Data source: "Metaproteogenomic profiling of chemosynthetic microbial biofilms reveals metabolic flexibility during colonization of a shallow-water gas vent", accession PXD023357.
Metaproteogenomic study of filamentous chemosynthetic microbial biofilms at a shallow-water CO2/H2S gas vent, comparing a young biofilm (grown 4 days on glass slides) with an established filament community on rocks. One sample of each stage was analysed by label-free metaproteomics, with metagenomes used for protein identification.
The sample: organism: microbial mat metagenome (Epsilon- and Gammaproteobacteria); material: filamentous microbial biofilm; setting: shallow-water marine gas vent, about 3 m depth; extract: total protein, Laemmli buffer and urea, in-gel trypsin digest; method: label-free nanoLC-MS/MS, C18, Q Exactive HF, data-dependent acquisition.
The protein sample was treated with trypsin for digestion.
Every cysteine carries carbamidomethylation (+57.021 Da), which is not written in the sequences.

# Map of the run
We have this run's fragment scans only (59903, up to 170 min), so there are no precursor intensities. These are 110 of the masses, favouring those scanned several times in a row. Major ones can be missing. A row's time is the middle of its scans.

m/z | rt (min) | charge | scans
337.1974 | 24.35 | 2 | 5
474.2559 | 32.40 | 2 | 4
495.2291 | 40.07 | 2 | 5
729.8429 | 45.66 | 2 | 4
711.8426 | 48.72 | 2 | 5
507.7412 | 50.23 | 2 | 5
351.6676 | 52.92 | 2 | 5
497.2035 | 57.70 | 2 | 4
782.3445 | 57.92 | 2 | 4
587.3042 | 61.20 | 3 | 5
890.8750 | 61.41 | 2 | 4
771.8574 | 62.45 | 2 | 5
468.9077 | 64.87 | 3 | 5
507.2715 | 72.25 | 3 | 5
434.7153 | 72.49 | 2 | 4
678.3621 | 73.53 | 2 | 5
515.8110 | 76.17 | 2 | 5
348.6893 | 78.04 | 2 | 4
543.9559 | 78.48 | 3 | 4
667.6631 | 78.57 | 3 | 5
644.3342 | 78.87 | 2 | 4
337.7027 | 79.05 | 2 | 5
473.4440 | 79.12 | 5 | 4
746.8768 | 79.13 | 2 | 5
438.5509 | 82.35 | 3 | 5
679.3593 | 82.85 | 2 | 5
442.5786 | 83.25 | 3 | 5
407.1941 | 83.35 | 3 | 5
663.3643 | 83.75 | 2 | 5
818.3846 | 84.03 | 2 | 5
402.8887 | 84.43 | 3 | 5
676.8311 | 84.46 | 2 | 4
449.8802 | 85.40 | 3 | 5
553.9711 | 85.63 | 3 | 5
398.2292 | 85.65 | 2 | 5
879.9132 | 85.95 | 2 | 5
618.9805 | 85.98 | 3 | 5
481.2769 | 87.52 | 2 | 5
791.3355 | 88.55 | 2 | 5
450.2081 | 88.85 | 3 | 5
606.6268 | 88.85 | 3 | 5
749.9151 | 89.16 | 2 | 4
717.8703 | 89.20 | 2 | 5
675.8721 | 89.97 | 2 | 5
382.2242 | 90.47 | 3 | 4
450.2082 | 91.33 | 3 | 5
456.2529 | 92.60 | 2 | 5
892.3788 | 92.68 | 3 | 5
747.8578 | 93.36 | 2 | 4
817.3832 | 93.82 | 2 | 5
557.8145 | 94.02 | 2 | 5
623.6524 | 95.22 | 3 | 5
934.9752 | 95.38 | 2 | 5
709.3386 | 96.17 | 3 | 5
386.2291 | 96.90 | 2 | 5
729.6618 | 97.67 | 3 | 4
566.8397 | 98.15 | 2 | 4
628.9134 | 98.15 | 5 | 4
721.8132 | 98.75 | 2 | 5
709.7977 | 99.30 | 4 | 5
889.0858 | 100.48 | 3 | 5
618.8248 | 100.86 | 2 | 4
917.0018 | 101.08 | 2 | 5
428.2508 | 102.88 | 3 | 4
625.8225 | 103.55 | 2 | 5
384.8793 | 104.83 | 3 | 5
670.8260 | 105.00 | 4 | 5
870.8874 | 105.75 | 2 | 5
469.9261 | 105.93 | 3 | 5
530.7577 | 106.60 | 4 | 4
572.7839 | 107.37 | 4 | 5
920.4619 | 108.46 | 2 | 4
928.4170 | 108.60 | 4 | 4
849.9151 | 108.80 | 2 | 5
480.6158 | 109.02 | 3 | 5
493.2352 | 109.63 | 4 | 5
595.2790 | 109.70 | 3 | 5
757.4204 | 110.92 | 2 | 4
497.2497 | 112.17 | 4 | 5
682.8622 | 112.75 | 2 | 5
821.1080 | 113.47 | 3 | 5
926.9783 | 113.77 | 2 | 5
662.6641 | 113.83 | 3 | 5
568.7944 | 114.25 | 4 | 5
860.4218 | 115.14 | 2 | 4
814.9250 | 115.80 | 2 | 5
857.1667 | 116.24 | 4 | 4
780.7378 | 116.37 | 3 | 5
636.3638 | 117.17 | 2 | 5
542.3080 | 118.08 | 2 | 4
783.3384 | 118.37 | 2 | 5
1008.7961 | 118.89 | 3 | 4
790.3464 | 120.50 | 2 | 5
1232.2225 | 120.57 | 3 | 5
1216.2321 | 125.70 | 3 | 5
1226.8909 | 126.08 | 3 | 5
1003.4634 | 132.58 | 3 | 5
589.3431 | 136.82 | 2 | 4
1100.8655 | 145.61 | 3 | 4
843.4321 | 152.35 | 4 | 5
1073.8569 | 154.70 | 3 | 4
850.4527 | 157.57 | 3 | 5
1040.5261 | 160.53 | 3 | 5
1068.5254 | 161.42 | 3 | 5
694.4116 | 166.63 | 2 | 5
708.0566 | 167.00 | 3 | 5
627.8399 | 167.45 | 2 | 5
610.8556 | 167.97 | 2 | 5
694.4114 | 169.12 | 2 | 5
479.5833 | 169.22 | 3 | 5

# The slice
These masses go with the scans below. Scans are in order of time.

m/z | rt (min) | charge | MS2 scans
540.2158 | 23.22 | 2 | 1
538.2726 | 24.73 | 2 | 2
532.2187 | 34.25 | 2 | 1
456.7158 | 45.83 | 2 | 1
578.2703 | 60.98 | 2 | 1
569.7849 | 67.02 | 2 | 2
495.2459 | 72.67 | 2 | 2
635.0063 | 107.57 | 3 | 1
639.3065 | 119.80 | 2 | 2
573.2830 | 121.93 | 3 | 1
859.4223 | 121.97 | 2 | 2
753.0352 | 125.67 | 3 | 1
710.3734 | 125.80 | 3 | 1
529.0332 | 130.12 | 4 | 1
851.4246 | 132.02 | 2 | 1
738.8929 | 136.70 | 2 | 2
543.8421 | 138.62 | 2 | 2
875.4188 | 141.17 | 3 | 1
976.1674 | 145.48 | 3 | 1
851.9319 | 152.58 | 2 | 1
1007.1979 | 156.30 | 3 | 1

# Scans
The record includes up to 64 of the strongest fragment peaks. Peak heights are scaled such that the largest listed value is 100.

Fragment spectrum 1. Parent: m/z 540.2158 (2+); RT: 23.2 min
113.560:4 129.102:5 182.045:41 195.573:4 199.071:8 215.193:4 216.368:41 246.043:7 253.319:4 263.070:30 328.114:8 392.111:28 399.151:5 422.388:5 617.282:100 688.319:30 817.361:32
Annotation:
mz,ion
617.282,y5
688.319,y6 +A
817.361,y7 +E
263.070,b2 +DM[Oxidation]
392.111,b3 +E
199.071,b2-CH4SO
328.114,b3-CH4SO
399.151,b4-CH4SO
Suggested sequence: DM[Oxidation]EAPANCR
Estimated confidence: high

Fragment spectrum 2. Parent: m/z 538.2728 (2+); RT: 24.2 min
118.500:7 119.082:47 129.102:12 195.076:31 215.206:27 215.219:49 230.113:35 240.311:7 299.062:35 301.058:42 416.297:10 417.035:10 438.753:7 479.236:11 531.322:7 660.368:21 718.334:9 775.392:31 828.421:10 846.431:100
Annotation:
mz,ion
416.297,y3 +RIK
531.322,y4 +D
660.368,y5 +E
775.392,y6 +D
846.431,y7 +A
230.113,b2 +TQ
129.102,y1-H2O
828.421,y7-H2O
479.236,y8-NH3²⁺
Suggested sequence: TQADEDRIK
Estimated confidence: very high

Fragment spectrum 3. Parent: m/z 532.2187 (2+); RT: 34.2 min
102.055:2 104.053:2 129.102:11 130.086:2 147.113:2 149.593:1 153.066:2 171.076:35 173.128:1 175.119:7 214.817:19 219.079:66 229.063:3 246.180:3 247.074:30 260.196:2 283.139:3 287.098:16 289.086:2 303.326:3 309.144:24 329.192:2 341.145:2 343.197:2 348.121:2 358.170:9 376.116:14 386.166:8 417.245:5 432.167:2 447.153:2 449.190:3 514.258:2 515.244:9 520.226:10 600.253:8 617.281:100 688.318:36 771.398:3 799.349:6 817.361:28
Against scan 1, the neutral mass is about 15.99 Da lighter. Shared peaks include that scan's y5, y6 and y7. Shifted by that mass: that scan's b2 to 247.074, b3 to 376.116.
Annotation:
mz,ion
175.119,y1 +R
449.190,y3 +NC
520.226,y4 +A
617.281,y5 +P
309.144,y5²⁺
688.318,y6 +A
817.361,y7 +E
247.074,b2 +DM
376.116,b3 +E
447.153,b4 +A
432.167,y3-NH3
600.253,y5-NH3
799.349,y7-H2O
229.063,b2-H2O
219.079,a2
348.121,a3
283.139,int. PAN
102.055,imm. E
104.053,imm. M
Suggested sequence: DMEAPANCR
Estimated confidence: very high

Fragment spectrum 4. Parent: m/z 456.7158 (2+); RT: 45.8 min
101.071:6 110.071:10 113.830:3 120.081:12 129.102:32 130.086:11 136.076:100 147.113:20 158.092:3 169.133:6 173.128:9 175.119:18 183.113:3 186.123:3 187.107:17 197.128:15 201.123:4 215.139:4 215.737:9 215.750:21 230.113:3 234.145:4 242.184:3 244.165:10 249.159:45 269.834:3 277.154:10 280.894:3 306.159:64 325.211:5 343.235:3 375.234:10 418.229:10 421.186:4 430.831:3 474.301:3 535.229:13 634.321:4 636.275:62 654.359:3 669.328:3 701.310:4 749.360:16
Annotation:
mz,ion
175.119,y1 +R
306.159,y2 +M
421.186,y3 +D
535.229,y4 +N
636.275,y5 +T
749.360,y6 +L
277.154,b2 +YL
158.092,y1-NH3
249.159,a2
197.128,int. LT-H2O
215.139,int. LT
136.076,imm. Y
Suggested sequence: YLTNDMR
Estimated confidence: high

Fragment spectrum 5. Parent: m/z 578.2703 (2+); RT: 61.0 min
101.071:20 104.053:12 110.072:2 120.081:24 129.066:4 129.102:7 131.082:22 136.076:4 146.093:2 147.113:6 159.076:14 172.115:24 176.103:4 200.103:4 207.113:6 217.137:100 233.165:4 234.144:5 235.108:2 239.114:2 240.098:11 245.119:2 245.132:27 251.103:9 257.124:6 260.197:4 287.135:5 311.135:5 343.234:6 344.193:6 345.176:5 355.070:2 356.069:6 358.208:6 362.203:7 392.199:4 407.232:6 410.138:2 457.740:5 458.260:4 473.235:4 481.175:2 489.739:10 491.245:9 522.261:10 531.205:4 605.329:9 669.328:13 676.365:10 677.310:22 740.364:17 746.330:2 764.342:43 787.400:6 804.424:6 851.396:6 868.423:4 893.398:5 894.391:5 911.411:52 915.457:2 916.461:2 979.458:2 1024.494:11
Annotation:
mz,ion
147.113,y1 +K
234.144,y2 +S
362.203,y3 +Q
491.245,y4 +E
677.310,y6 +GE
764.342,y7 +S
911.411,y8 +F
1024.494,y9 +L
245.132,b2 +ML
392.199,b3 +F
129.102,y1-H2O
344.193,y3-H2O
345.176,y3-NH3
473.235,y4-H2O
746.330,y7-H2O
893.398,y8-H2O
894.391,y8-NH3
217.137,a2
207.113,int. FS-CO
235.108,int. FS
101.071,imm. Q
104.053,imm. M
120.081,imm. F
Suggested sequence: MLFSGEEQSK
Estimated confidence: very high

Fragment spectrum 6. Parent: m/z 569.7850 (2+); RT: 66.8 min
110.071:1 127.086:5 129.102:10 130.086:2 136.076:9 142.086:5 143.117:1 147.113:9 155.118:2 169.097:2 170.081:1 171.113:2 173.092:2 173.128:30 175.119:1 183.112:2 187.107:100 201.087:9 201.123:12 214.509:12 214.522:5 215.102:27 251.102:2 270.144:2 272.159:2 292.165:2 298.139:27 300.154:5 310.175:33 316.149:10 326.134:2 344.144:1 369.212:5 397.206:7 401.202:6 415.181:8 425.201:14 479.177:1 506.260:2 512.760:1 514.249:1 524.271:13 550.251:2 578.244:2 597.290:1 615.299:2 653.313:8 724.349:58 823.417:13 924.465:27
Annotation:
mz,ion
147.113,y1 +K
310.175,y2 +Y
425.201,y3 +D
524.271,y4 +V
653.313,y5 +E
724.349,y6 +A
823.417,y7 +V
924.465,y8 +T
215.102,b2 +DV
316.149,b3 +T
615.299,b6 +VAE
129.102,y1-H2O
130.086,y1-NH3
292.165,y2-H2O
506.260,y4-H2O
298.139,b3-H2O
397.206,b4-H2O
597.290,b6-H2O
187.107,a2
143.117,int. VA-CO
171.113,int. VA
173.092,int. AE-CO
173.128,int. VT-CO
183.112,int. VT-H2O
201.087,int. AE
201.123,int. VT
272.159,int. TVA
300.154,int. VAE
326.134,int. EVD-H2O
344.144,int. EVD
401.202,int. TVAE
415.181,int. AEVD
136.076,imm. Y
Suggested sequence: DVTVAEVDYK
Estimated confidence: very high

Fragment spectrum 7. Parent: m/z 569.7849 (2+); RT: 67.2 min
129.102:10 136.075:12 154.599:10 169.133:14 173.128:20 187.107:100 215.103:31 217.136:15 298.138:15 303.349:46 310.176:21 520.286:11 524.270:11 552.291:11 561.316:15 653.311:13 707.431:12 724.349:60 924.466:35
Same precursor as scan 6 and at about the same time. The peaks in common include that scan's b2, y2, y4, y5, y6 and y8.
Annotation:
mz,ion
310.176,y2 +YK
524.270,y4 +VD
653.311,y5 +E
724.349,y6 +A
924.466,y8 +TV
215.103,b2 +DV
129.102,y1-H2O
298.138,b3-H2O
187.107,a2
136.075,imm. Y
Suggested sequence: DVTVAEVDYK
Estimated confidence: very high

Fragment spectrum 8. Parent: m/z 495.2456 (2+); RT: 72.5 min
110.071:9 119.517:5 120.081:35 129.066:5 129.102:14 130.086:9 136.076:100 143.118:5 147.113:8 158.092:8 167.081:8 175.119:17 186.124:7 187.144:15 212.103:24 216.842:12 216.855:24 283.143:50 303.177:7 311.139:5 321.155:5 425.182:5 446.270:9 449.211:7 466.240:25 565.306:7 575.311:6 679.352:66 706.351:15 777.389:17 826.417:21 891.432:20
Annotation:
mz,ion
175.119,y1 +R
303.177,y3 +GA
466.240,y4 +Y
565.306,y5 +V
679.352,y6 +N
826.417,y7 +F
311.139,b2 +YF
425.182,b3 +N
158.092,y1-NH3
449.211,y4-NH3
283.143,a2
129.066,int. GA
120.081,imm. F
136.076,imm. Y
Suggested sequence: YFNVYGAR
Estimated confidence: high

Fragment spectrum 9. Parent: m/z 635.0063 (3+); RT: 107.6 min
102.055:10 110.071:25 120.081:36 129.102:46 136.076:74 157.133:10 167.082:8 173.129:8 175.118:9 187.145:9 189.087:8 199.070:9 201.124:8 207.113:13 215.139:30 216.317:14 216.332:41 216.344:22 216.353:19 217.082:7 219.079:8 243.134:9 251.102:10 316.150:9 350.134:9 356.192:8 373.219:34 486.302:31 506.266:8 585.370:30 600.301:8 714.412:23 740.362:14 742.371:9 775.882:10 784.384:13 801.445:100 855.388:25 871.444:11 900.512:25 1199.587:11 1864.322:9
Annotation:
mz,ion
175.118,y1 +R
373.219,y3 +PT
486.302,y4 +I
585.370,y5 +V
714.412,y6 +E
801.445,y7 +S
900.512,y8 +V
243.134,b2 +IE
871.444,b8
356.192,y3-NH3
215.139,a2
316.150,int. VSE
102.055,imm. E
Suggested sequence: IEKDVGTQMVSEVIPTR as its M+1 isotope
Estimated confidence: very high

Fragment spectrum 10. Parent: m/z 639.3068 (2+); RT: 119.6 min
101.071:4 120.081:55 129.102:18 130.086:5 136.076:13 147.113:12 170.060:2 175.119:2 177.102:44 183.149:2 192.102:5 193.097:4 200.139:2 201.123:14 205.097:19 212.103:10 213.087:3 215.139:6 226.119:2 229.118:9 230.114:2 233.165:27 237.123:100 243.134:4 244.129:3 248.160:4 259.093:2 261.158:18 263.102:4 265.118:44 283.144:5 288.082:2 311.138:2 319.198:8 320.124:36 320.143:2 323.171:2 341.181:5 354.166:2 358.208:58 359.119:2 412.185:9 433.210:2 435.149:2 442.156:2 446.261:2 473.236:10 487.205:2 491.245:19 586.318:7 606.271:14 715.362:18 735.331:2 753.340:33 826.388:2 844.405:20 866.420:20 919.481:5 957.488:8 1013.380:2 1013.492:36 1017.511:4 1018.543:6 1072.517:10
Annotation:
mz,ion
147.113,y1 +K
261.158,y2 +N
358.208,y3 +P
473.236,y4 +D
586.318,y5 +L
715.362,y6 +E
844.405,y7 +E
957.488,y8 +I
1072.517,y9 +D
205.097,b2 +GF
320.124,b3 +D
433.210,b4 +I
129.102,y1-H2O
130.086,y1-NH3
244.129,y2-NH3
341.181,y3-NH3
826.388,y7-H2O
177.102,a2
201.123,int. DI-CO
212.103,int. PN
213.087,int. DP
215.139,int. IE-CO
229.118,int. DI
243.134,int. IE
259.093,int. EE
263.102,int. FD
487.205,int. DIEE
120.081,imm. F
Suggested sequence: GFDIEELDPNK as its M+1 isotope
Estimated confidence: very high

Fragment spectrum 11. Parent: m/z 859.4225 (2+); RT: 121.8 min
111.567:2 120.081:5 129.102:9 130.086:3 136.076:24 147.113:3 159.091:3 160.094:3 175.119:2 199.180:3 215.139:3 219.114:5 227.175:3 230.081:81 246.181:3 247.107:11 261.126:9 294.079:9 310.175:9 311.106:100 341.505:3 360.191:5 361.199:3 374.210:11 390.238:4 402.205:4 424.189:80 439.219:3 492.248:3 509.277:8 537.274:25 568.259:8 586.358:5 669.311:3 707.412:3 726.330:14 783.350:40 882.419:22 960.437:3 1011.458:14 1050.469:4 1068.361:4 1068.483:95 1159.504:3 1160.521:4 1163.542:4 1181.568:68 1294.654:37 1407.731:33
Annotation:
mz,ion
147.113,y1 +K
310.175,y2 +Y
439.219,y3 +E
568.259,y4 +E
669.311,y5 +T
726.330,y6 +G
783.350,y7 +G
882.419,y8 +V
1011.458,y9 +E
1068.483,y10 +G
1181.568,y11 +L
1294.654,y12 +L
1407.731,y13 +I
311.106,b2 +YM[Oxidation]
424.189,b3 +I
537.274,b4 +L
129.102,y1-H2O
130.086,y1-NH3
1050.469,y10-H2O
247.107,b2-CH4SO
360.191,b3-CH4SO
586.358,b5-CH4SO
509.277,a4
199.180,int. IL-CO
227.175,int. IL
261.126,int. M[Oxidation]I
374.210,int. M[Oxidation]IL
136.076,imm. Y
Suggested sequence: YM[Oxidation]ILLGEVGGTEEYK
Estimated confidence: low
Also possible: YM[Oxidation]LLLGEVGGTEEYK (low)
These differ only by I and L, which have the same mass.

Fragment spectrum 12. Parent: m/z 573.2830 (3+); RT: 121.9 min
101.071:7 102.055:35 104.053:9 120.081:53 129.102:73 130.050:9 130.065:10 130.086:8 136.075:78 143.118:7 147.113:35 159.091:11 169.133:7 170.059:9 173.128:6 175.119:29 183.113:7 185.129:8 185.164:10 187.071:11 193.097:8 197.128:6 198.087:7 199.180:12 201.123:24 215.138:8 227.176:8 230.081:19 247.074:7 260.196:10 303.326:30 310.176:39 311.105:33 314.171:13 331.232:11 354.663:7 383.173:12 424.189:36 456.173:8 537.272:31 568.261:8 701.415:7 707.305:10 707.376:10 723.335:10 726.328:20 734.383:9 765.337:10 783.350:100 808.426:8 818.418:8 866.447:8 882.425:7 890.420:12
Annotation:
mz,ion
147.113,y1 +K
310.176,y2 +Y
568.261,y4 +EE
726.328,y6 +GT
783.350,y7 +G
882.425,y8 +V
311.105,b2 +YM[Oxidation]
424.189,b3 +I
537.272,b4 +L
707.376,b6 +LG
129.102,y1-H2O
130.086,y1-NH3
354.663,y6-H2O²⁺
765.337,y7-H2O
383.173,y7-H2O²⁺
818.418,b7-H2O
187.071,int. GE
199.180,int. IL-CO
227.176,int. IL
102.055,imm. E
104.053,imm. M
136.075,imm. Y
Suggested sequence: YM[Oxidation]ILLGEVGGTEEYK
Estimated confidence: low
Also possible: YM[Oxidation]LLLGEVGGTEEYK (low)
These differ only by I and L, which have the same mass.

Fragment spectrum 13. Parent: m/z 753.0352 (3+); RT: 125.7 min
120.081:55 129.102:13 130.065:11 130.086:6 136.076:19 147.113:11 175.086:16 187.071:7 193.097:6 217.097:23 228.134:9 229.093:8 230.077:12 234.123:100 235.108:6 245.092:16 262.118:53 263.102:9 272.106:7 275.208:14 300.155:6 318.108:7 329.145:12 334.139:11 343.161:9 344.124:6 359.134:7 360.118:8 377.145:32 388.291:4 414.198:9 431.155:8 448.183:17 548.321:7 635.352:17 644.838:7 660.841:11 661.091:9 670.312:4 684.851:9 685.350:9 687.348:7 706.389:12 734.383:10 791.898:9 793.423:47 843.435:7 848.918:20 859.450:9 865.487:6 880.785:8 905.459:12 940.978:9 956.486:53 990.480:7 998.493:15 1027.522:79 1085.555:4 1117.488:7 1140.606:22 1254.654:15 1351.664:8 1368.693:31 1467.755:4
Annotation:
mz,ion
147.113,y1 +K
275.208,y2 +K
388.291,y3 +I
548.321,y4 +C
635.352,y5 +S
706.389,y6 +A
793.423,y7 +S
956.486,y8 +Y
1027.522,y9 +A
1140.606,y10 +L
1254.654,y11 +N
1368.693,y12 +N
684.851,y12²⁺
1467.755,y13 +V
734.383,y13²⁺
791.898,y14²⁺ +D
848.918,y15²⁺ +N
905.459,y16²⁺ +L
940.978,y17²⁺ +A
998.493,y18²⁺ +D
262.118,b2 +NF
377.145,b3 +D
448.183,b4 +A
1117.488,b10
129.102,y1-H2O
130.086,y1-NH3
1351.664,y12-NH3
245.092,b2-NH3
359.134,b3-H2O
360.118,b3-NH3
431.155,b4-NH3
234.123,a2
187.071,int. DA
228.134,int. LN
229.093,int. NN
230.077,int. ND
235.108,int. AY
263.102,int. FD
300.155,int. DAL
329.145,int. NDV
334.139,int. FDA
343.161,int. LND
414.198,int. DALN
120.081,imm. F
136.076,imm. Y
685.350,y12²⁺ iso1
Suggested sequence: NFDALNDVNNLAYSASCIKK
Estimated confidence: very high

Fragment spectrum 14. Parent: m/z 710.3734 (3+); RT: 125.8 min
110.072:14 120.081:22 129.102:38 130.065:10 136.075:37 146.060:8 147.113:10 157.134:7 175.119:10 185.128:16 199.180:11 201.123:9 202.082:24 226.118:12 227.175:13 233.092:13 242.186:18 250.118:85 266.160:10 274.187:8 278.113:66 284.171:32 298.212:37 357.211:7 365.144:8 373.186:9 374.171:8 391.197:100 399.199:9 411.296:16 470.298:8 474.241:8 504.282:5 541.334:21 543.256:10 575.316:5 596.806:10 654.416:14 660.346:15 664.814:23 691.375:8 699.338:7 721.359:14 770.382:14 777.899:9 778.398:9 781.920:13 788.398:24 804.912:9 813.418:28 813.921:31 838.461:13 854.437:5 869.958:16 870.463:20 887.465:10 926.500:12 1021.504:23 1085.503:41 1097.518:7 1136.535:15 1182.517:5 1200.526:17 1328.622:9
Annotation:
mz,ion
147.113,y1 +K
284.171,y2 +H
399.199,y3 +D
699.338,y6 +SNV
770.382,y7 +A
1085.503,y10 +PAM[Oxidation]
543.256,y10²⁺
1200.526,y11 +D
1328.622,y12 +K
664.814,y12²⁺
721.359,y13²⁺ +L
777.899,y14²⁺ +L
813.418,y15²⁺ +A
869.958,y16²⁺ +I
926.500,y17²⁺ +L
278.113,b2 +NY
391.197,b3 +L
504.282,b4 +I
575.316,b5 +A
129.102,y1-H2O
266.160,y2-H2O
1021.504,y10-CH4SO
1136.535,y11-CH4SO
1182.517,y11-H2O
804.912,y15-NH3²⁺
373.186,b3-H2O
374.171,b3-NH3
250.118,a2
157.134,int. IA-CO
185.128,int. IA
199.180,int. LI-CO
202.082,int. SN
227.175,int. LI
242.186,int. LK
298.212,int. LIA
357.211,int. LKD
411.296,int. LIAL
470.298,int. LLKD
110.072,imm. H
136.075,imm. Y
778.398,y14²⁺ iso1
813.921,y15²⁺ iso1
870.463,y16²⁺ iso1
Suggested sequence: NYLIALLKDPAM[Oxidation]ASNVDHK
Estimated confidence: moderate
Also possible: NYLIALIKDPAM[Oxidation]ASNVDHK (very low)
These differ only by I and L, which have the same mass.

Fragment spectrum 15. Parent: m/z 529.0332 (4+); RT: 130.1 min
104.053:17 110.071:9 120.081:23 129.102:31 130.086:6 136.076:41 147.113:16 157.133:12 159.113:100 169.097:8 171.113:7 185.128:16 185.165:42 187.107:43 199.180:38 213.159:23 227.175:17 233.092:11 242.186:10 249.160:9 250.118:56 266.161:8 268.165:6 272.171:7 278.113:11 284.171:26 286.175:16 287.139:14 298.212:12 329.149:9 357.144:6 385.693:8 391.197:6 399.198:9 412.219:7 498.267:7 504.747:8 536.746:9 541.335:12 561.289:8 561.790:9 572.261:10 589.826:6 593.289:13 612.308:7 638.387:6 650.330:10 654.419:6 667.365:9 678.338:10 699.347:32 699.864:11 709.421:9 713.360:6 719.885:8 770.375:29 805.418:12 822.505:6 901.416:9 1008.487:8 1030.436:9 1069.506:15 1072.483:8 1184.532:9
Annotation:
mz,ion
147.113,y1 +K
284.171,y2 +H
399.198,y3 +D
498.267,y4 +V
612.308,y5 +N
699.347,y6 +S
770.375,y7 +A
385.693,y7²⁺
901.416,y8 +M
1069.506,y10 +PA
1184.532,y11 +D
713.360,y13²⁺ +LK
805.418,y15²⁺ +AL
278.113,b2 +NY
391.197,b3 +L
129.102,y1-H2O
130.086,y1-NH3
266.161,y2-H2O
250.118,a2
298.212,int. LIA
412.219,int. KDPA
104.053,imm. M
110.071,imm. H
136.076,imm. Y
Suggested sequence: NYLIALLKDPAMASNVDHK
Estimated confidence: moderate
Also possible: NYLIALIKDPAMASNVDHK (very low)
These differ only by I and L, which have the same mass.

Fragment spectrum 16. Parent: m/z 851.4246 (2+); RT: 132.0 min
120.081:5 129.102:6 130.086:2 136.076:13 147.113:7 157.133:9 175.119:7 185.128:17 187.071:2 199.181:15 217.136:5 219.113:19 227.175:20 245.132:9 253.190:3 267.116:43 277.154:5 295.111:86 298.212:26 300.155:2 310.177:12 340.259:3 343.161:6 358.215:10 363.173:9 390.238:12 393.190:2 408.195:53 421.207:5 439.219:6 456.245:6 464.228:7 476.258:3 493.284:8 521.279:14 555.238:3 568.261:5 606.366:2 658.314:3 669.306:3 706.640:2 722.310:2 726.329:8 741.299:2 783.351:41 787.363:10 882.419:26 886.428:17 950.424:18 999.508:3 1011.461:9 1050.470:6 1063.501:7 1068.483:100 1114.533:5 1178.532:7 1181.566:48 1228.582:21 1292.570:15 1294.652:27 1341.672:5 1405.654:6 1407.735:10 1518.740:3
Annotation:
mz,ion
147.113,y1 +K
310.177,y2 +Y
439.219,y3 +E
568.261,y4 +E
669.306,y5 +T
726.329,y6 +G
783.351,y7 +G
882.419,y8 +V
1011.461,y9 +E
1068.483,y10 +G
1181.566,y11 +L
1294.652,y12 +L
1407.735,y13 +I
295.111,b2 +YM
408.195,b3 +I
521.279,b4 +L
129.102,y1-H2O
130.086,y1-NH3
421.207,y3-H2O
1050.470,y10-H2O
267.116,a2
493.284,a4
187.071,int. GE
199.181,int. IL-CO
217.136,int. MI-CO
227.175,int. IL
245.132,int. MI
300.155,int. LGE
340.259,int. ILL
343.161,int. GEVG
358.215,int. MIL
136.076,imm. Y
Suggested sequence: YMILLGEVGGTEEYK
Estimated confidence: low
Also possible: YMLLLGEVGGTEEYK (low)
These differ only by I and L, which have the same mass.

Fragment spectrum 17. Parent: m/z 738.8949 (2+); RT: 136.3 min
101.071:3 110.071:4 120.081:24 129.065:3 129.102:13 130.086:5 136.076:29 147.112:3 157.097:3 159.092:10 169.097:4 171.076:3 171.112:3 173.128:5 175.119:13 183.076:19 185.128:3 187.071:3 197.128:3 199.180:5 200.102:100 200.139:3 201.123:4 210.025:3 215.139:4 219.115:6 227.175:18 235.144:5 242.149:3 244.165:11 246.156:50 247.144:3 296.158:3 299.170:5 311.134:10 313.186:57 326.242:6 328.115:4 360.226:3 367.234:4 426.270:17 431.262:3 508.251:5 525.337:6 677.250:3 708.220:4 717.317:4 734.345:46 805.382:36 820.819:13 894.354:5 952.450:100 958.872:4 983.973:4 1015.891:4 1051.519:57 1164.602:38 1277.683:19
Annotation:
mz,ion
175.119,y1 +R
246.156,y2 +A
508.251,y4 +FD
734.345,y6 +PE
805.382,y7 +A
952.450,y8 +F
1051.519,y9 +V
1164.602,y10 +L
1277.683,y11 +I
200.102,b2 +AQ
313.186,b3 +I
426.270,b4 +L
525.337,b5 +V
717.317,y6-NH3
183.076,b2-NH3
296.158,b3-NH3
169.097,int. AP
187.071,int. DA
199.180,int. IL-CO
227.175,int. IL
242.149,int. QI
247.144,int. VF
326.242,int. ILV
360.226,int. LVF
431.262,int. LVFA
101.071,imm. Q
120.081,imm. F
Suggested sequence: AQILVFAPEFDAR
Estimated confidence: very high

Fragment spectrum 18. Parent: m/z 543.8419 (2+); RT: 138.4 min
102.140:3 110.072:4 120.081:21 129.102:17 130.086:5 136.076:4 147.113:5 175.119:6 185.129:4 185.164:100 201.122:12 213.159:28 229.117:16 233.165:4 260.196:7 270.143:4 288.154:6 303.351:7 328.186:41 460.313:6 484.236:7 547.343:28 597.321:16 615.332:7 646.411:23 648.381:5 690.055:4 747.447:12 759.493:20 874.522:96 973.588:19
Annotation:
mz,ion
147.113,y1 +K
260.196,y2 +L
460.313,y4 +SL
547.343,y5 +S
646.411,y6 +V
759.493,y7 +L
874.522,y8 +D
973.588,y9 +V
213.159,b2 +IV
328.186,b3 +D
129.102,y1-H2O
130.086,y1-NH3
185.164,a2
201.122,int. SL
229.117,int. DL
270.143,int. SSL-H2O
288.154,int. SSL
Suggested sequence: IVDLVSSLLK
Estimated confidence: very high

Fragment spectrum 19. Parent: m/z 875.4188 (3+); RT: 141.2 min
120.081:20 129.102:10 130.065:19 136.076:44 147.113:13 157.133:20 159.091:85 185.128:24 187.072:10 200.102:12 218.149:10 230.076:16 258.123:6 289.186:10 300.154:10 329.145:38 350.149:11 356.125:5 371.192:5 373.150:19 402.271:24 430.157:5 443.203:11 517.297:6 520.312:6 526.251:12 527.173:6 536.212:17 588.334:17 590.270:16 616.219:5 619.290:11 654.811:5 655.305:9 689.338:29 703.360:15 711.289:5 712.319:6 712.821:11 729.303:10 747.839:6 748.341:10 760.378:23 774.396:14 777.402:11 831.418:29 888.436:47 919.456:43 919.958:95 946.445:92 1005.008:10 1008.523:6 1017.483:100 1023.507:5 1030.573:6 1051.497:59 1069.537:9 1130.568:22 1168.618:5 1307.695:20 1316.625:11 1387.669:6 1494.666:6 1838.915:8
Annotation:
mz,ion
946.445,y9
1017.483,y10 +A
1130.568,y11 +L
1316.625,y13 +DA
1387.669,y14 +A
443.203,b4
590.270,b5 +F
689.338,b6 +V
760.378,b7 +A
888.436,b8 +Q
1051.497,b9 +Y
526.251,b9²⁺
619.290,b10²⁺ +W
654.811,b11²⁺ +A
712.319,b12²⁺ +D
1494.666,b13 +A
747.839,b13²⁺
1023.507,a9
157.133,int. AL-CO
185.128,int. AL
187.072,int. AD
200.102,int. AQ
230.076,int. DN
258.123,int. WA
300.154,int. DAL
350.149,int. YW
371.192,int. ADAL
373.150,int. WAD
430.157,int. DNAE
536.212,int. YWAD
120.081,imm. F
136.076,imm. Y
159.091,imm. W
748.341,b13²⁺ iso1
Suggested sequence: ASHFFVAQYWADALAKGDNAELAE
Estimated confidence: very high

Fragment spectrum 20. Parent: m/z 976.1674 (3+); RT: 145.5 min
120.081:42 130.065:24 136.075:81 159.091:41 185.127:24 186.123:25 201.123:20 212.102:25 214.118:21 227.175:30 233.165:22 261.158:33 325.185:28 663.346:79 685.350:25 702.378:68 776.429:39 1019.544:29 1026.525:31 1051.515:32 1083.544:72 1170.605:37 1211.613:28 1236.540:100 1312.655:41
Annotation:
mz,ion
663.346,y6
776.429,y7 +I
1026.525,y9 +SY
1083.544,y10 +G
1211.613,y11 +Q
1312.655,y12 +T
261.158,b2 +LF
702.378,b6
1019.544,y10-CH4SO
685.350,b6-NH3
233.165,a2
185.127,int. AL
186.123,int. NV-CO
201.123,int. VT
212.102,int. PN
214.118,int. NV
325.185,int. PNI
120.081,imm. F
136.075,imm. Y
159.091,imm. W
Suggested sequence: LFLDNVPNIQSSWVTQGSYIGQM[Oxidation]ALK as its M+1 isotope
Estimated confidence: high

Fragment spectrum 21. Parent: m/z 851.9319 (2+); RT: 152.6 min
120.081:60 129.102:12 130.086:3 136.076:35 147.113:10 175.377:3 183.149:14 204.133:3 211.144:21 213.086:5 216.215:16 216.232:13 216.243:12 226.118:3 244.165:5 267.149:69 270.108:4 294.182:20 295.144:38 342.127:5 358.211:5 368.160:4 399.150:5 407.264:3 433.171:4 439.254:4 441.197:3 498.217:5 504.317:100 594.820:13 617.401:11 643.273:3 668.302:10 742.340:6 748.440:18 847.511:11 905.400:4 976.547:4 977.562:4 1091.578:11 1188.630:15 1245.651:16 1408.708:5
Annotation:
mz,ion
147.113,y1 +K
294.182,y2 +F
407.264,y3 +L
504.317,y4 +P
617.401,y5 +I
748.440,y6 +M
847.511,y7 +V
976.547,y8 +E
1091.578,y9 +D
1188.630,y10 +P
594.820,y10²⁺
1245.651,y11 +G
1408.708,y12 +Y
295.144,b2 +FF
129.102,y1-H2O
130.086,y1-NH3
267.149,a2
183.149,int. IP-CO
211.144,int. IP
213.086,int. PD
270.108,int. GPD
342.127,int. PDE
358.211,int. PLF
368.160,int. FYG
399.150,int. GPDE
433.171,int. YGPD
441.197,int. PDEV
120.081,imm. F
136.076,imm. Y
Suggested sequence: FFYGPDEVMIPLFK
Estimated confidence: very high

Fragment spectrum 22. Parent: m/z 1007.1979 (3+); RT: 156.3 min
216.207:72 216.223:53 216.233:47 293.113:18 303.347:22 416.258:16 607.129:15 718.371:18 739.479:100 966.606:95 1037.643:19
Annotation:
mz,ion
416.258,y4
739.479,y7 +PII
966.606,y10 +GGI
1037.643,y11 +A
293.113,b2 +YE
718.371,b6
Suggested sequence: YELQAIAGDLPLM[Oxidation]YEASTAGGIPIIGALR
Estimated confidence: low

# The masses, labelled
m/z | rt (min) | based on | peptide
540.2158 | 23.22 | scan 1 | DM[Oxidation]EAPANCR
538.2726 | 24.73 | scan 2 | TQADEDRIK
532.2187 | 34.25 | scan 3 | DMEAPANCR
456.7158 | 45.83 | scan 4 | YLTNDMR
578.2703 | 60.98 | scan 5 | MLFSGEEQSK
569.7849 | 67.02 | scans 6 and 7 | DVTVAEVDYK
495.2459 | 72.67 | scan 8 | YFNVYGAR
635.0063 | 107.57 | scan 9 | IEKDVGTQMVSEVIPTR as its M+1 isotope
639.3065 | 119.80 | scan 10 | GFDIEELDPNK as its M+1 isotope
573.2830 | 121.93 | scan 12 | YM[Oxidation]ILLGEVGGTEEYK (I or L uncertain)
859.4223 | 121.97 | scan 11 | YM[Oxidation]ILLGEVGGTEEYK (I or L uncertain)
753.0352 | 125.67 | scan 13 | NFDALNDVNNLAYSASCIKK
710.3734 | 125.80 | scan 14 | NYLIALLKDPAM[Oxidation]ASNVDHK (I or L uncertain)
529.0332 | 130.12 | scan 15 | NYLIALLKDPAMASNVDHK (I or L uncertain)
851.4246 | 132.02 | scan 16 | YMILLGEVGGTEEYK (I or L uncertain)
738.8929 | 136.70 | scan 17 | AQILVFAPEFDAR
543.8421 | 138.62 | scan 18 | IVDLVSSLLK
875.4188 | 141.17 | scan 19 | ASHFFVAQYWADALAKGDNAELAE
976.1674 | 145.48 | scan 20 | LFLDNVPNIQSSWVTQGSYIGQM[Oxidation]ALK as its M+1 isotope
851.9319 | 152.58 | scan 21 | FFYGPDEVMIPLFK
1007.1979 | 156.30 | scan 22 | YELQAIAGDLPLM[Oxidation]YEASTAGGIPIIGALR (uncertain)